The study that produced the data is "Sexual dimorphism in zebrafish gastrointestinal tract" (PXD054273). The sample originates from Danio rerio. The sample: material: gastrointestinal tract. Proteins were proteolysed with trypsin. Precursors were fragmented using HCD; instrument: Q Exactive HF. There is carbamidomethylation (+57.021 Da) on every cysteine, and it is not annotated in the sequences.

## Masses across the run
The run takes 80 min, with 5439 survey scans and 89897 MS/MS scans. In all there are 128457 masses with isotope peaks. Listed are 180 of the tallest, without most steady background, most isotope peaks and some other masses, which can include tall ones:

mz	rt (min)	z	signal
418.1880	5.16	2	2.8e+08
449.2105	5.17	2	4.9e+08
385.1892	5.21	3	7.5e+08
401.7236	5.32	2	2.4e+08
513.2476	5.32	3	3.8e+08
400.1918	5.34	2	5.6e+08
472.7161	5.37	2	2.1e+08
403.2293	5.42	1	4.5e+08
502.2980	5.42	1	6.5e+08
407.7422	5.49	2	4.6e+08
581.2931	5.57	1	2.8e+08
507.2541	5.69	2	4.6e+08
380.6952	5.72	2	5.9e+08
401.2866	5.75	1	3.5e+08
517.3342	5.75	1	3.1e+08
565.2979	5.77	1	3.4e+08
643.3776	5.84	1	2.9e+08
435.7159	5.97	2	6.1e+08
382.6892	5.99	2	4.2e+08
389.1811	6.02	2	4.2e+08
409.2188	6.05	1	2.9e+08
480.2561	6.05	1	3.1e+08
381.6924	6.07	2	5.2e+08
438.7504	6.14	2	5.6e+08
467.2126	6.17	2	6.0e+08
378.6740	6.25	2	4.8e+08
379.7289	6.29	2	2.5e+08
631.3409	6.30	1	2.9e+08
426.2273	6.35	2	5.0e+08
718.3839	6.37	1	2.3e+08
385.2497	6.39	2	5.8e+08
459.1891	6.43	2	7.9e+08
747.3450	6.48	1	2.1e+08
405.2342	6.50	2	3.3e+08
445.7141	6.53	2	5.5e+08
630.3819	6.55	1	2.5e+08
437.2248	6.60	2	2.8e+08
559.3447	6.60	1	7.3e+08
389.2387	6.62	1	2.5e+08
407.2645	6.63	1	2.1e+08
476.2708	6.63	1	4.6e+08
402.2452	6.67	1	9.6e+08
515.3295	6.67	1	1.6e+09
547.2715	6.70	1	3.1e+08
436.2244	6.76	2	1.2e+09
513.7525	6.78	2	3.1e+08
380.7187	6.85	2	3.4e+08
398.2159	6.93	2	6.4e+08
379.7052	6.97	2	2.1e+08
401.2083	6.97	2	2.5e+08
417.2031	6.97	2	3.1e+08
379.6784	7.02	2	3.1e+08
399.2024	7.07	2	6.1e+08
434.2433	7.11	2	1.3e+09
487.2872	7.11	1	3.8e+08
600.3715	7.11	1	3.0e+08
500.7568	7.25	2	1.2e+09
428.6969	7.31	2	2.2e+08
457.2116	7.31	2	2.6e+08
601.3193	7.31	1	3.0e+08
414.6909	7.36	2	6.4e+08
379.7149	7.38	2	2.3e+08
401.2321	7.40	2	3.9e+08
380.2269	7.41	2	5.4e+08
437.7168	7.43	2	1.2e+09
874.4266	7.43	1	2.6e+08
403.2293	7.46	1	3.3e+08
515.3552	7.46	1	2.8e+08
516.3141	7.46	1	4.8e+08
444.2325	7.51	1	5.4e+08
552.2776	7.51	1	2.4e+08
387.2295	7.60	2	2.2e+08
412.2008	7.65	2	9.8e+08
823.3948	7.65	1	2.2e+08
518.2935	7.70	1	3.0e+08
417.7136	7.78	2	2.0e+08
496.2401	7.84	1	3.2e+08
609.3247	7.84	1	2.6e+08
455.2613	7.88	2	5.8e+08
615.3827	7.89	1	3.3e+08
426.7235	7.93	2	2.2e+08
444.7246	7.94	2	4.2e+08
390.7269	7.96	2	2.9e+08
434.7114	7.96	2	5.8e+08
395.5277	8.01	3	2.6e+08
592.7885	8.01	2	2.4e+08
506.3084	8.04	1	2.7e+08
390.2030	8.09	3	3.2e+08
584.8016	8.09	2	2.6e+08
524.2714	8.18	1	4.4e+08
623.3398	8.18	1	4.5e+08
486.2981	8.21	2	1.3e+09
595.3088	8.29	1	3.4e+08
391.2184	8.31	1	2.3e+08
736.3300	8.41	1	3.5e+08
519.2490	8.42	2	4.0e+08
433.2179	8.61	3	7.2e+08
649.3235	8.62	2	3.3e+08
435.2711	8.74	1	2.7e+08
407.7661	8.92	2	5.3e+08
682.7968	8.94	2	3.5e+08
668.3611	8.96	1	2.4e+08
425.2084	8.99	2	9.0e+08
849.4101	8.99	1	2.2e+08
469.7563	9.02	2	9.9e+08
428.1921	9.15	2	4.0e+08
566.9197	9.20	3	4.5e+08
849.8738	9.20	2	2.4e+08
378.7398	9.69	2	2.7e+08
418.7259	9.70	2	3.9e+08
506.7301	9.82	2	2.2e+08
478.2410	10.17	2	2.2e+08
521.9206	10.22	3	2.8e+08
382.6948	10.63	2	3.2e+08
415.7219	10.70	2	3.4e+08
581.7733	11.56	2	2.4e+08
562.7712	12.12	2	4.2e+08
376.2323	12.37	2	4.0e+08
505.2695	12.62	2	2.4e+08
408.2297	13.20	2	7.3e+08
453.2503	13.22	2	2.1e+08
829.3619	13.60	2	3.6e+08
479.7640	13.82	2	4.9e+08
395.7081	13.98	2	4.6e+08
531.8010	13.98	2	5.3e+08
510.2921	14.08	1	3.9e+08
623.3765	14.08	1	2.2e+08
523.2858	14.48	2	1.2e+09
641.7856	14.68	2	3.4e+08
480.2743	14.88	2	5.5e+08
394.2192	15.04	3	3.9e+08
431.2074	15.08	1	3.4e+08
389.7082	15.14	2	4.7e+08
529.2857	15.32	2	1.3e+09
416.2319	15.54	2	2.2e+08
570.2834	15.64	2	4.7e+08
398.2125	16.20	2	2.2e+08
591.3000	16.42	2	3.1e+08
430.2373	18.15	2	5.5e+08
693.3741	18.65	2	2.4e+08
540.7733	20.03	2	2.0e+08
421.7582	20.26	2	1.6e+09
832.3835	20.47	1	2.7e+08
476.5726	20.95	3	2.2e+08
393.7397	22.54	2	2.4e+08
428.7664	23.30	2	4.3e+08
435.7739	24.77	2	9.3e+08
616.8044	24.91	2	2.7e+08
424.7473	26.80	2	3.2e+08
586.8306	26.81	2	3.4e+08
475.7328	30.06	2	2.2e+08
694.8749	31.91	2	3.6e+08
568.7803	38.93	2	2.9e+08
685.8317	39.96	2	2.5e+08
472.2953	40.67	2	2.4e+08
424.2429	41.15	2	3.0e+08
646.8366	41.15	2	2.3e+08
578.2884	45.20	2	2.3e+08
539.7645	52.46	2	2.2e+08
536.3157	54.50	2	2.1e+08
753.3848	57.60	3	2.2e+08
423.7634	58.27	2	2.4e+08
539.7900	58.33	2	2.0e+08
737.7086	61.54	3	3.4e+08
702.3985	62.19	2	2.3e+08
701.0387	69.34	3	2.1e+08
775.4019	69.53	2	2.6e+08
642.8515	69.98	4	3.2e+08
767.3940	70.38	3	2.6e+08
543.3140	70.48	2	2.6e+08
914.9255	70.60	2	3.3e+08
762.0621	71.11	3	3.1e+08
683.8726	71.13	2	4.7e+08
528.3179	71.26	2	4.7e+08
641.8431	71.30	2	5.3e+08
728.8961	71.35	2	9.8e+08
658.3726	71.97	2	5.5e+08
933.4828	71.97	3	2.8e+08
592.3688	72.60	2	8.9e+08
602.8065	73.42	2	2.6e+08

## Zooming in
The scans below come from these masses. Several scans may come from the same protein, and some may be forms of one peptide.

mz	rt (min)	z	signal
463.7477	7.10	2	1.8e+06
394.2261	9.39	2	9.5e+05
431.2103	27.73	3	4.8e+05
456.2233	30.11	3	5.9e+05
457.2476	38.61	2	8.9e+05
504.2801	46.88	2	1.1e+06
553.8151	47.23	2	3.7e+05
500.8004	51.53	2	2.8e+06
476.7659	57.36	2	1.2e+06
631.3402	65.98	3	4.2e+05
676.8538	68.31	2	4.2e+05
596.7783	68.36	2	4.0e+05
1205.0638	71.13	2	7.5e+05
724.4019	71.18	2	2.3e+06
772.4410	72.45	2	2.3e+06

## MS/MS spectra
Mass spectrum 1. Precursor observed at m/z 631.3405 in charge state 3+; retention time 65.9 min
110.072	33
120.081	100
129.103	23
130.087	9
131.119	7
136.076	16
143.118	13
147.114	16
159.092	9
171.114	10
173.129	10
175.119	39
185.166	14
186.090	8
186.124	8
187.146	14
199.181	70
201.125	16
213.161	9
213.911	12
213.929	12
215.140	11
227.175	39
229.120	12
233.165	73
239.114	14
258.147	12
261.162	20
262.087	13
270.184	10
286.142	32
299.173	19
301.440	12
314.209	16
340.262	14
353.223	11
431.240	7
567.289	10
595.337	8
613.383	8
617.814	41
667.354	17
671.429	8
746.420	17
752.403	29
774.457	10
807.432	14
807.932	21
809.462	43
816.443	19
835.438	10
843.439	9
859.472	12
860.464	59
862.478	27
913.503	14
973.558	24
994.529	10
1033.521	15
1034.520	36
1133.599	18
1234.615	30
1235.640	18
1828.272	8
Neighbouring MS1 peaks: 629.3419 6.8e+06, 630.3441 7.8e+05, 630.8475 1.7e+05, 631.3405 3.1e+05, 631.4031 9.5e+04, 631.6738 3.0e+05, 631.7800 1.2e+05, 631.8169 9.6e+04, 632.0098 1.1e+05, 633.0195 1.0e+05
Match: FLQGLVTCINDGSALKR [0.99]
Peak labels: 175.119 = y1 | 746.420 = y7 | 860.464 = y8 | 973.558 = y9 | 1133.599 = y10 | 567.289 = y10++ | 1234.615 = y11 | 617.814 = y11++ | 667.354 = y12++ | 752.403 = y14++ | 816.443 = y15++ | 261.162 = b2 | 859.472 = b16++ | 613.383 = y6-H2O | 843.439 = y8-NH3 | 807.432 = y15-H2O++ | 807.932 = y15-NH3++ | 233.165 = a2 | 143.118 = GL-CO internal | 171.114 = GL internal | 173.129 = VT-CO internal | 185.166 = LV-CO internal | 186.090 = QG internal | 201.125 = VT internal | 213.161 = LV internal | 262.087 = TC internal | 270.184 = GLV internal | 299.173 = LQG internal | 314.209 = LVT internal | 120.081 = immonium F

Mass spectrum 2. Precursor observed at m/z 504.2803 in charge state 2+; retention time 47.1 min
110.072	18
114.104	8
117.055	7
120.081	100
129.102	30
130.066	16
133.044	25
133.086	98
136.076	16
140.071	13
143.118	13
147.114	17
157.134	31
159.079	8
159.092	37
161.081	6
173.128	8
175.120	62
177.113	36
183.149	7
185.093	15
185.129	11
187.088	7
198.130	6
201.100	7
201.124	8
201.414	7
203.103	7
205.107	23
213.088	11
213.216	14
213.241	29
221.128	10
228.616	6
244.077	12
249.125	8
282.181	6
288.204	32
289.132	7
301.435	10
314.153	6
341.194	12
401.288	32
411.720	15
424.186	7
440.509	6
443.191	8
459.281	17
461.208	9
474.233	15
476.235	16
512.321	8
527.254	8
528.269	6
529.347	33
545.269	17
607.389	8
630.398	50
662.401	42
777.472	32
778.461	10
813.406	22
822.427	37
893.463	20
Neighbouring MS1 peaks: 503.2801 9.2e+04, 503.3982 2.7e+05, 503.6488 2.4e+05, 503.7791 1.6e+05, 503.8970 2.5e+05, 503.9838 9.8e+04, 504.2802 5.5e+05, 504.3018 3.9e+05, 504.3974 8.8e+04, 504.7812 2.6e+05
Match: LACGGFLIR at M+1 [0.99]
Peak labels: 175.120 = y1 | 288.204 = y2 | 401.288 = y3 | 662.401 = y6 | 822.427 = y7 | 411.720 = y7++ | 893.463 = y8 | 185.129 = b2 | 157.134 = a2 | 120.081 = immonium F | 133.044 = immonium C(cam)

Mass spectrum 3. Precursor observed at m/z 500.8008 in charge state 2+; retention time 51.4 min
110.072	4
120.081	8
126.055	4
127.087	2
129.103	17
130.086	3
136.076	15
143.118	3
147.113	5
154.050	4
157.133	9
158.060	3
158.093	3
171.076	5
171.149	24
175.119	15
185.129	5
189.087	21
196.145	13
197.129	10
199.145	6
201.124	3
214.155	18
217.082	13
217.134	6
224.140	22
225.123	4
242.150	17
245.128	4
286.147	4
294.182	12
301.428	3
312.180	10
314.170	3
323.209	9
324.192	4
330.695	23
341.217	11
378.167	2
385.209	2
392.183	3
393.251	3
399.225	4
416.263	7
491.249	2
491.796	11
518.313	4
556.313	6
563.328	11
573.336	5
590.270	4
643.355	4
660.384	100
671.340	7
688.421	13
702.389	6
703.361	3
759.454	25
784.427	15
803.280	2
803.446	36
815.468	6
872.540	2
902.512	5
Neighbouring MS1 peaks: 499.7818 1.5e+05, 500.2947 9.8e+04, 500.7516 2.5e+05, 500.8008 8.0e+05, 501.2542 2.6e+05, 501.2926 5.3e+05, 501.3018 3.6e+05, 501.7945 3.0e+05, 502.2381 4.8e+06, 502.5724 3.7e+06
Match: QLVPFIQR [0.99]
Peak labels: 175.119 = y1 | 416.263 = y3 | 563.328 = y4 | 660.384 = y5 | 330.695 = y5++ | 759.454 = y6 | 872.540 = y7 | 242.150 = b2 | 341.217 = b3 | 158.093 = y1-NH3 | 643.355 = y5-NH3 | 224.140 = b2-H2O | 225.123 = b2-NH3 | 323.209 = b3-H2O | 324.192 = b3-NH3 | 214.155 = a2 | 491.796 = parent-H2O++ | 197.129 = VP internal | 217.134 = PF-CO internal | 245.128 = PF internal | 120.081 = immonium F

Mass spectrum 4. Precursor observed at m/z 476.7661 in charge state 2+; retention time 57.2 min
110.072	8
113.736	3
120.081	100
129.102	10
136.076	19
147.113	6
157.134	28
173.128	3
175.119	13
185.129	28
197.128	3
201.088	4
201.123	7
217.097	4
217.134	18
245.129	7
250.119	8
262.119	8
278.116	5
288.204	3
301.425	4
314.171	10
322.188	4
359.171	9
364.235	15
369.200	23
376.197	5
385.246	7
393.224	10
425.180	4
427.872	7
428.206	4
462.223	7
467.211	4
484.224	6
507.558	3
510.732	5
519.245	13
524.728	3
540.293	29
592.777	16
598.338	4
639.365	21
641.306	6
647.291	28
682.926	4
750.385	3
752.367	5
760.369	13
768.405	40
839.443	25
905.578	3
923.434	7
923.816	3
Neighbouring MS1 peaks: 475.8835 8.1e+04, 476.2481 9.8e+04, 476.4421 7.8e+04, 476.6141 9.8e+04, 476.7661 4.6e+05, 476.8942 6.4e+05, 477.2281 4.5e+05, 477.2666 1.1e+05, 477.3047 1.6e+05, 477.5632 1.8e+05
Match: LAEVFAFR [0.99]
Peak labels: 175.119 = y1 | 322.188 = y2 | 393.224 = y3 | 540.293 = y4 | 639.365 = y5 | 768.405 = y6 | 839.443 = y7 | 185.129 = b2 | 314.171 = b3 | 376.197 = y3-NH3 | 157.134 = a2 | 201.088 = AE internal | 120.081 = immonium F

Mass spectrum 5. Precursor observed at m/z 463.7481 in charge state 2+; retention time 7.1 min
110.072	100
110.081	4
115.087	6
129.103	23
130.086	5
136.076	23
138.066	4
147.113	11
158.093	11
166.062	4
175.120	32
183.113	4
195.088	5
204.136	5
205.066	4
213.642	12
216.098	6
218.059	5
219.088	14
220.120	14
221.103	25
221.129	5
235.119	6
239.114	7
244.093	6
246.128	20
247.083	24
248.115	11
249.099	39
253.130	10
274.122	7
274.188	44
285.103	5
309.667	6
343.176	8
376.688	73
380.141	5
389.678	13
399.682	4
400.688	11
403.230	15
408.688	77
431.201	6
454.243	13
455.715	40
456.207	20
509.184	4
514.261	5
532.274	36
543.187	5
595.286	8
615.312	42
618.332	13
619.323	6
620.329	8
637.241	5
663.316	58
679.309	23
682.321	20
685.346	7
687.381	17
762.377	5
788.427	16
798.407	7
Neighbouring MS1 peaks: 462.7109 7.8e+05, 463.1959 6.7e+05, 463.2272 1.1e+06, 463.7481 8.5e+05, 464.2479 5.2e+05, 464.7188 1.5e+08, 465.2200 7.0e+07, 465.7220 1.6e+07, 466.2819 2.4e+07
Match: AAVHQLCK [0.40]; alternatively QKHEEVR at M+1 [0.15]
More than one peptide fits the precursor and some of the fragments.
Peak labels (first sequence): 147.113 = y1 | 685.346 = y5 | 343.176 = y5++ | 129.103 = y1-H2O | 130.086 = y1-NH3 | 762.377 = b7-H2O | 115.087 = a2 | 110.072 = immonium H

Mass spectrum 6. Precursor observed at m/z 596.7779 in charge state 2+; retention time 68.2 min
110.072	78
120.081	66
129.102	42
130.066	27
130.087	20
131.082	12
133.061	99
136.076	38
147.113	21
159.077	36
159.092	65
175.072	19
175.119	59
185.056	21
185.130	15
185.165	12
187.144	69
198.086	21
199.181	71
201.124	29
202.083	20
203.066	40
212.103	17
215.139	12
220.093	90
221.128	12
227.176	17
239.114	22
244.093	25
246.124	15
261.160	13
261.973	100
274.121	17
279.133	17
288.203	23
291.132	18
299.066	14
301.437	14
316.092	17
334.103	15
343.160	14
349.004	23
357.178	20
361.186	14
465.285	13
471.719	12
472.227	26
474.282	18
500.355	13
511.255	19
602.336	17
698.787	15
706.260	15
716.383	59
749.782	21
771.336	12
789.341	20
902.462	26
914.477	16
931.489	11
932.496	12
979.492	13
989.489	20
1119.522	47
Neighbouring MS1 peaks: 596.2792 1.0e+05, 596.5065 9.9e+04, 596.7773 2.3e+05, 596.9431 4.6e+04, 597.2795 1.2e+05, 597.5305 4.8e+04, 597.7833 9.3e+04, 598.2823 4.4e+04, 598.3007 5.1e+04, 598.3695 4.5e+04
Match: DSSWNQWLR at M+1 [0.90]
Peak labels: 175.119 = y1 | 288.203 = y2 | 474.282 = y3 | 602.336 = y4 | 716.383 = y5 | 902.462 = y6 | 989.489 = y7 | 203.066 = b2 | 185.056 = b2-H2O | 175.072 = a2 | 159.092 = immonium W

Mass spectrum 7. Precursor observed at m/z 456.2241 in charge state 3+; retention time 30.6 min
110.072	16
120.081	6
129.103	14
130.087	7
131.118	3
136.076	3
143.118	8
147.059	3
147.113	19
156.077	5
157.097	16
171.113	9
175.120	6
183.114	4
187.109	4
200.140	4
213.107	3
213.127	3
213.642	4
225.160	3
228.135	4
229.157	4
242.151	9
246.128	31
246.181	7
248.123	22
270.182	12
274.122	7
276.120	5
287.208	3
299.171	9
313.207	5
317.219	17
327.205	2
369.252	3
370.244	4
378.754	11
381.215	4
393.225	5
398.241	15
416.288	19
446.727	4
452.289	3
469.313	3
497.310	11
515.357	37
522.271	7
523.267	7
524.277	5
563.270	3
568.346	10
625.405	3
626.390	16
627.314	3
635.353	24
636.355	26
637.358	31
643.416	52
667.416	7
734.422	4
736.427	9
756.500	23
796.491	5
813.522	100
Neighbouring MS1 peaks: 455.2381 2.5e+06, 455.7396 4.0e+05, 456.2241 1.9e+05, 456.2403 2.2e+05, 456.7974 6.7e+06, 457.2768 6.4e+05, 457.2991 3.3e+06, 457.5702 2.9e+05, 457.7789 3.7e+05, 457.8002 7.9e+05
Match: no peptide assigned

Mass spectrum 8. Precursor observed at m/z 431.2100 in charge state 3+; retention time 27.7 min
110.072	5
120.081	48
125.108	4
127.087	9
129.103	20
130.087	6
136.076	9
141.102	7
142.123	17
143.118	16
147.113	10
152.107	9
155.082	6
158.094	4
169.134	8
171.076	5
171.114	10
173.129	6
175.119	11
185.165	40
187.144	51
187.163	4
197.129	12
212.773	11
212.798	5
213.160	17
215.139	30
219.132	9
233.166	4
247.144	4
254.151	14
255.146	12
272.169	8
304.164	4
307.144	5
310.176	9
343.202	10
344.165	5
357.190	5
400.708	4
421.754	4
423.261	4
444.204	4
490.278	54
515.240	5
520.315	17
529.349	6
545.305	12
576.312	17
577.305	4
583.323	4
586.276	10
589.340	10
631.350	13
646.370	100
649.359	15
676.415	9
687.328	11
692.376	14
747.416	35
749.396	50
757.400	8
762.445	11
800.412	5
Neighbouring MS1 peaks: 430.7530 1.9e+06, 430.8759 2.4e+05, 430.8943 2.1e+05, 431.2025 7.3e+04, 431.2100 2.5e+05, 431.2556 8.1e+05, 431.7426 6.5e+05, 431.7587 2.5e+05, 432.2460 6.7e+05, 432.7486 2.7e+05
Match: EDFVLTAAHCK at M+1 [0.90]
Peak labels: 147.113 = y1 | 307.144 = y2 | 444.204 = y3 | 515.240 = y4 | 586.276 = y5 | 687.328 = y6 | 344.165 = y6++ | 800.412 = y7 | 400.708 = y7++ | 129.103 = y1-H2O | 130.087 = y1-NH3 | 110.072 = immonium H | 120.081 = immonium F

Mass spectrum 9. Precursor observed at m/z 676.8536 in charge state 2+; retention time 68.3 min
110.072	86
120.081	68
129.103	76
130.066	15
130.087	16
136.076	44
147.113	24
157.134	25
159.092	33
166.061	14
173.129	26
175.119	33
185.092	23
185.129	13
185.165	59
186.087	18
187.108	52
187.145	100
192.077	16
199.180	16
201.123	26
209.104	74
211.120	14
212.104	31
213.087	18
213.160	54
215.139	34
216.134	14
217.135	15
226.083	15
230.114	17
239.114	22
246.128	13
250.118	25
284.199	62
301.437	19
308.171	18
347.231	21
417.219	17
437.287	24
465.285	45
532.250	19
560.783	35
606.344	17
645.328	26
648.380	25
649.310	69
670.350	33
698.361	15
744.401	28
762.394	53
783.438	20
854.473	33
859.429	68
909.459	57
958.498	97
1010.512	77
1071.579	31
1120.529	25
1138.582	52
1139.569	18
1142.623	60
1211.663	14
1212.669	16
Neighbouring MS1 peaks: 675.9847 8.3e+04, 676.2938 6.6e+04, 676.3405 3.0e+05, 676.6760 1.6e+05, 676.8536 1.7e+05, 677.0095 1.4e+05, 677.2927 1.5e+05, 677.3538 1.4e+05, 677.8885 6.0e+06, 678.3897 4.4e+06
Match: TIQTFLSCINR [0.99]
Peak labels: 175.119 = y1 | 649.310 = y5 | 762.394 = y6 | 909.459 = y7 | 1010.512 = y8 | 215.139 = b2 | 560.783 = y9-H2O++ | 187.145 = a2 | 120.081 = immonium F
Looks chimeric with: ISNQEEDPFIAIHADSKL/3 at m/z 676.34, with 201.123 = b2 | 347.231 = y3 | 670.350 = y6 | 783.438 = y7 | 854.473 = y8

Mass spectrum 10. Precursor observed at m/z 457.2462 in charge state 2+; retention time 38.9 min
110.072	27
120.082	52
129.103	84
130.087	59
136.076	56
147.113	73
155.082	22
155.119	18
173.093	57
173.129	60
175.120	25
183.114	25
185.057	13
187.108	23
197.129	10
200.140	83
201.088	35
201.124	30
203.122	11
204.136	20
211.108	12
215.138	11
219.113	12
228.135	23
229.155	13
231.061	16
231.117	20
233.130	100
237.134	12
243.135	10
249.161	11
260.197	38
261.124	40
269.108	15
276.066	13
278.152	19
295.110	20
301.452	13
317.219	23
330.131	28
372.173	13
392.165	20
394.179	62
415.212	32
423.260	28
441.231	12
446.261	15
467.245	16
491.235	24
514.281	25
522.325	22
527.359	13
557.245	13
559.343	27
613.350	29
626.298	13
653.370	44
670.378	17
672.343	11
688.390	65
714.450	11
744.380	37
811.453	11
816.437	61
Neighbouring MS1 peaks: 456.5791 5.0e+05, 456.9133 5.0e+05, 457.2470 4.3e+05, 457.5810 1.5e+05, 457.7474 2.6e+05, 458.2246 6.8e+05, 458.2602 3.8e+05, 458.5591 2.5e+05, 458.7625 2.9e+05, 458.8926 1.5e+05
Match: PYMVYIK [0.99]
Peak labels: 147.113 = y1 | 260.197 = y2 | 423.260 = y3 | 522.325 = y4 | 653.370 = y5 | 816.437 = y6 | 261.124 = b2 | 392.165 = b3 | 491.235 = b4 | 129.103 = y1-H2O | 130.087 = y1-NH3 | 233.130 = a2 | 394.179 = YMV internal | 557.245 = YMVY internal | 136.076 = immonium Y

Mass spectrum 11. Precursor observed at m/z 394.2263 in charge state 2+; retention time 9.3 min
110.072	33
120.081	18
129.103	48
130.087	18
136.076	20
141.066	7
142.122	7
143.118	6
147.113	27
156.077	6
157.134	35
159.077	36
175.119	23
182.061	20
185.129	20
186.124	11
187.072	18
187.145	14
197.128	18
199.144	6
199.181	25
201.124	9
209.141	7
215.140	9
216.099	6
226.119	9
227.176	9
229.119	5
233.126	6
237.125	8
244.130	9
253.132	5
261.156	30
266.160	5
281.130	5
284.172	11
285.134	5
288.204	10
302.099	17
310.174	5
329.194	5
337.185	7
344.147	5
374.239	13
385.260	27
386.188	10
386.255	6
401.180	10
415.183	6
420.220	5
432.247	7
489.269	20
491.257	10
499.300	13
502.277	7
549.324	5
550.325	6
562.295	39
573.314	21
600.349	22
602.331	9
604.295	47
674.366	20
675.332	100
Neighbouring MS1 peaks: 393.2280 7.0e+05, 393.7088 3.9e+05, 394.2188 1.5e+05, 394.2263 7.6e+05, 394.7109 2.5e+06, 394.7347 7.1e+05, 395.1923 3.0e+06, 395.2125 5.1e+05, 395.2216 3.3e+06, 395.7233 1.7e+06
Match: LTAAFHK [0.85]
Peak labels: 147.113 = y1 | 284.172 = y2 | 502.277 = y4 | 573.314 = y5 | 674.366 = y6 | 215.140 = b2 | 129.103 = y1-H2O | 130.087 = y1-NH3 | 266.160 = y2-H2O | 197.128 = b2-H2O | 187.145 = a2 | 110.072 = immonium H | 120.081 = immonium F

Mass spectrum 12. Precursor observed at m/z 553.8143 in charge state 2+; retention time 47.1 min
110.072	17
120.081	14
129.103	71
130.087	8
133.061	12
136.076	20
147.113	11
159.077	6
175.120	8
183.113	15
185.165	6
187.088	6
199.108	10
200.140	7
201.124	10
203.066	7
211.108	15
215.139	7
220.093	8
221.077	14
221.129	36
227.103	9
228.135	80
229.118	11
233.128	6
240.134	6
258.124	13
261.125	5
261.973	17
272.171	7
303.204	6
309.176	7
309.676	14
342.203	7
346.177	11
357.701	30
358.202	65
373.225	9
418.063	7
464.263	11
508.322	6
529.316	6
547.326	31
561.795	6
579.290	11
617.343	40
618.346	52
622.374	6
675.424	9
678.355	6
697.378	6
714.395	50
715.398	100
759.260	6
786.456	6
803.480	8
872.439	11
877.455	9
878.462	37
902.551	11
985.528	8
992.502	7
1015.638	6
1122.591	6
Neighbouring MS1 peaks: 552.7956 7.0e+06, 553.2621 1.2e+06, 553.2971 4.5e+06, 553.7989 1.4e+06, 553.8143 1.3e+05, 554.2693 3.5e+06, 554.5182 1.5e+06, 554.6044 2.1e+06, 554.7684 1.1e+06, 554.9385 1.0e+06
Match: ISALSFGQVGK [0.90]
Peak labels: 147.113 = y1 | 303.204 = y3 | 201.124 = b2 | 129.103 = y1-H2O | 130.087 = y1-NH3 | 183.113 = b2-H2O | 120.081 = immonium F
Looks chimeric with: TFPELDDHHHLGHVDAAFR/4 at m/z 554.27, with 175.120 = y1 | 346.177 = b3 | 464.263 = y4 | 579.290 = y5 | 678.355 = y6 | 872.439 = y8 | 985.528 = y9

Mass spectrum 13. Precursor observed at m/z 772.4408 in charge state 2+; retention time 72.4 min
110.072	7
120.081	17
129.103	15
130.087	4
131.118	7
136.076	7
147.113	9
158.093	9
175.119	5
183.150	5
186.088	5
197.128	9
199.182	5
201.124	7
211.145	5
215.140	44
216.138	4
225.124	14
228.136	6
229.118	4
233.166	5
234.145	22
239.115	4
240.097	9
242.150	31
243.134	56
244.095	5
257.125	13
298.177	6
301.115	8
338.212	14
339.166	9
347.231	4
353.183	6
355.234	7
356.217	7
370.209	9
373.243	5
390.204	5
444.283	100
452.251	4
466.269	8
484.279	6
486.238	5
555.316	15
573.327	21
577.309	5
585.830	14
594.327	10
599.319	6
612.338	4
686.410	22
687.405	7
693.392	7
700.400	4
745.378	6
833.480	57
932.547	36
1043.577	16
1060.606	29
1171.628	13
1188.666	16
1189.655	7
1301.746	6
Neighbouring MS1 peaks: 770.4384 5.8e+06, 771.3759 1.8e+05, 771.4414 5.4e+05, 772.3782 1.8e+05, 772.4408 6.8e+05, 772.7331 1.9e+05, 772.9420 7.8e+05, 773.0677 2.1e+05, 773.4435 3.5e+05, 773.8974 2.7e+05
Match: ELLQQVFLEPLSK [0.99]
Peak labels: 147.113 = y1 | 234.145 = y2 | 347.231 = y3 | 444.283 = y4 | 573.327 = y5 | 686.410 = y6 | 833.480 = y7 | 932.547 = y8 | 1060.606 = y9 | 1188.666 = y10 | 1301.746 = y11 | 243.134 = b2 | 356.217 = b3 | 484.279 = b4 | 612.338 = b5 | 129.103 = y1-H2O | 130.087 = y1-NH3 | 216.138 = y2-H2O | 555.316 = y5-H2O | 1043.577 = y9-NH3 | 585.830 = y10-H2O++ | 225.124 = b2-H2O | 338.212 = b3-H2O | 466.269 = b4-H2O | 594.327 = b5-H2O | 693.392 = b6-H2O | 215.140 = a2 | 183.150 = PL-CO internal | 201.124 = LS internal | 211.145 = PL internal | 228.136 = QV internal | 242.150 = LQ internal | 257.125 = QQ internal | 298.177 = PLS internal | 355.234 = LLQ internal | 370.209 = LQQ internal | 390.204 = FLE internal | 120.081 = immonium F

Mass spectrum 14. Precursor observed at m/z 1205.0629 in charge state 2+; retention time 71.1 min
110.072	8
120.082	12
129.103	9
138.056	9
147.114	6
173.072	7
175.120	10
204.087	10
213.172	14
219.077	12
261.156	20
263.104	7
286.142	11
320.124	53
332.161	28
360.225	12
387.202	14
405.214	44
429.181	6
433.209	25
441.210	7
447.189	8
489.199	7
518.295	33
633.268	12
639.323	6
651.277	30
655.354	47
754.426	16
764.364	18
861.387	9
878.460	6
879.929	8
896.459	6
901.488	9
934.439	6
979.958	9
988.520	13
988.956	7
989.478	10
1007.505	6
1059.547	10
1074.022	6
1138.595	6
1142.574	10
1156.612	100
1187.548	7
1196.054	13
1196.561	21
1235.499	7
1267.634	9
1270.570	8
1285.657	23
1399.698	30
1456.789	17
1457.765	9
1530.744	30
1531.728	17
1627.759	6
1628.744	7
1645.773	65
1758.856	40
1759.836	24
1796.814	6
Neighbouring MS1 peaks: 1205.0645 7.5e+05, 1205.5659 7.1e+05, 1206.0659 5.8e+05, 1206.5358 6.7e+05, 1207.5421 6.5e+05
Match: unidentified

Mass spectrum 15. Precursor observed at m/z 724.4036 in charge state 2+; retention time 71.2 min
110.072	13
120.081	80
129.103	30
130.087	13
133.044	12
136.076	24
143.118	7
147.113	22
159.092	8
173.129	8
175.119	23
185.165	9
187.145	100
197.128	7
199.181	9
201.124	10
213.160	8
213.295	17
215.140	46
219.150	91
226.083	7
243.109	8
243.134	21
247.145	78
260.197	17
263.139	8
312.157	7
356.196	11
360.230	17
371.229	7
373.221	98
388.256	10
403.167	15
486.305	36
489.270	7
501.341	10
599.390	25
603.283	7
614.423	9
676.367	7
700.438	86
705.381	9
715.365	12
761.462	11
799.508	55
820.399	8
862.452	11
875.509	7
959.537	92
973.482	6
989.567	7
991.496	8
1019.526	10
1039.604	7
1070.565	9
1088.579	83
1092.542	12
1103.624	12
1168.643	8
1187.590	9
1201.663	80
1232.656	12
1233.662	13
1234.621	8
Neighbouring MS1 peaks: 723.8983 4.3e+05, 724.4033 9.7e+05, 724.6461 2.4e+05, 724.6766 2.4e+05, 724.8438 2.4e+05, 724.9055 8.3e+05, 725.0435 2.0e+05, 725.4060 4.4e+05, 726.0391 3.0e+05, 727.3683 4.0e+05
Match: FVLECVTLIPTR [0.99]
Peak labels: 175.119 = y1 | 373.221 = y3 | 486.305 = y4 | 599.390 = y5 | 700.438 = y6 | 799.508 = y7 | 959.537 = y8 | 1088.579 = y9 | 1201.663 = y10 | 247.145 = b2 | 360.230 = b3 | 489.270 = b4 | 356.196 = y3-NH3 | 1070.565 = y9-H2O | 219.150 = a2 | 173.129 = VT-CO internal | 185.165 = VL-CO internal | 187.145 = TL-CO internal | 197.128 = TL-H2O internal | 201.124 = VT internal | 213.160 = VL internal | 215.140 = TL internal | 243.134 = LE internal | 403.167 = LEC internal | 120.081 = immonium F | 133.044 = immonium C(cam)

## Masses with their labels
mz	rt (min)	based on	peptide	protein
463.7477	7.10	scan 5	AAVHQLCK (only a guess)	qdpra, if the peptide is right
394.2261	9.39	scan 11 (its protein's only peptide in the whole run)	LTAAFHK	ppp1r21 (rests on one peptide)
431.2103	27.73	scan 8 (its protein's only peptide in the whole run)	EDFVLTAAHCK at M+1	si:ch211-212d10.1 (rests on one peptide)
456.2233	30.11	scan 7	no label	-
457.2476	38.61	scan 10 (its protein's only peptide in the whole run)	PYMVYIK	si:ch211-212d10.1 (rests on one peptide)
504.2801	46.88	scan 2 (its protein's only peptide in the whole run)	LACGGFLIR at M+1	si:ch211-212d10.1 (rests on one peptide)
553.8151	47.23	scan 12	ISALSFGQVGK	wu:fj29h11
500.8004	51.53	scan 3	QLVPFIQR	wu:fj29h11
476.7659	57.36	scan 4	LAEVFAFR	wu:fj29h11
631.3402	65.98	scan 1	FLQGLVTCINDGSALKR	wu:fj29h11
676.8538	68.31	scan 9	TIQTFLSCINR	wu:fj29h11
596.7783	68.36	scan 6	DSSWNQWLR at M+1	wu:fj29h11
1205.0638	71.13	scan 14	no label	-
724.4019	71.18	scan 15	FVLECVTLIPTR	wu:fj29h11
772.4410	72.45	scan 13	ELLQQVFLEPLSK	wu:fj29h11

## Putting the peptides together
- Scans 1, 3, 4, 6, 9, 12, 13 and 15: 8 peptides of Wu:fj29h11 (wu:fj29h11, A0A0R4IS14). These scans cover residues 149-156, 836-846, 1201-1212, 1216-1228, 1709-1717, 2556-2563, 2587-2597 and 2662-2678 of its 3065 residues.
- Scans 2, 8 and 10: 3 peptides of Mast cell protease 2 isoform X1 (si:ch211-212d10.1, A0AC58IHY4). These scans cover residues 147-153 and 159-178 of its 360 residues.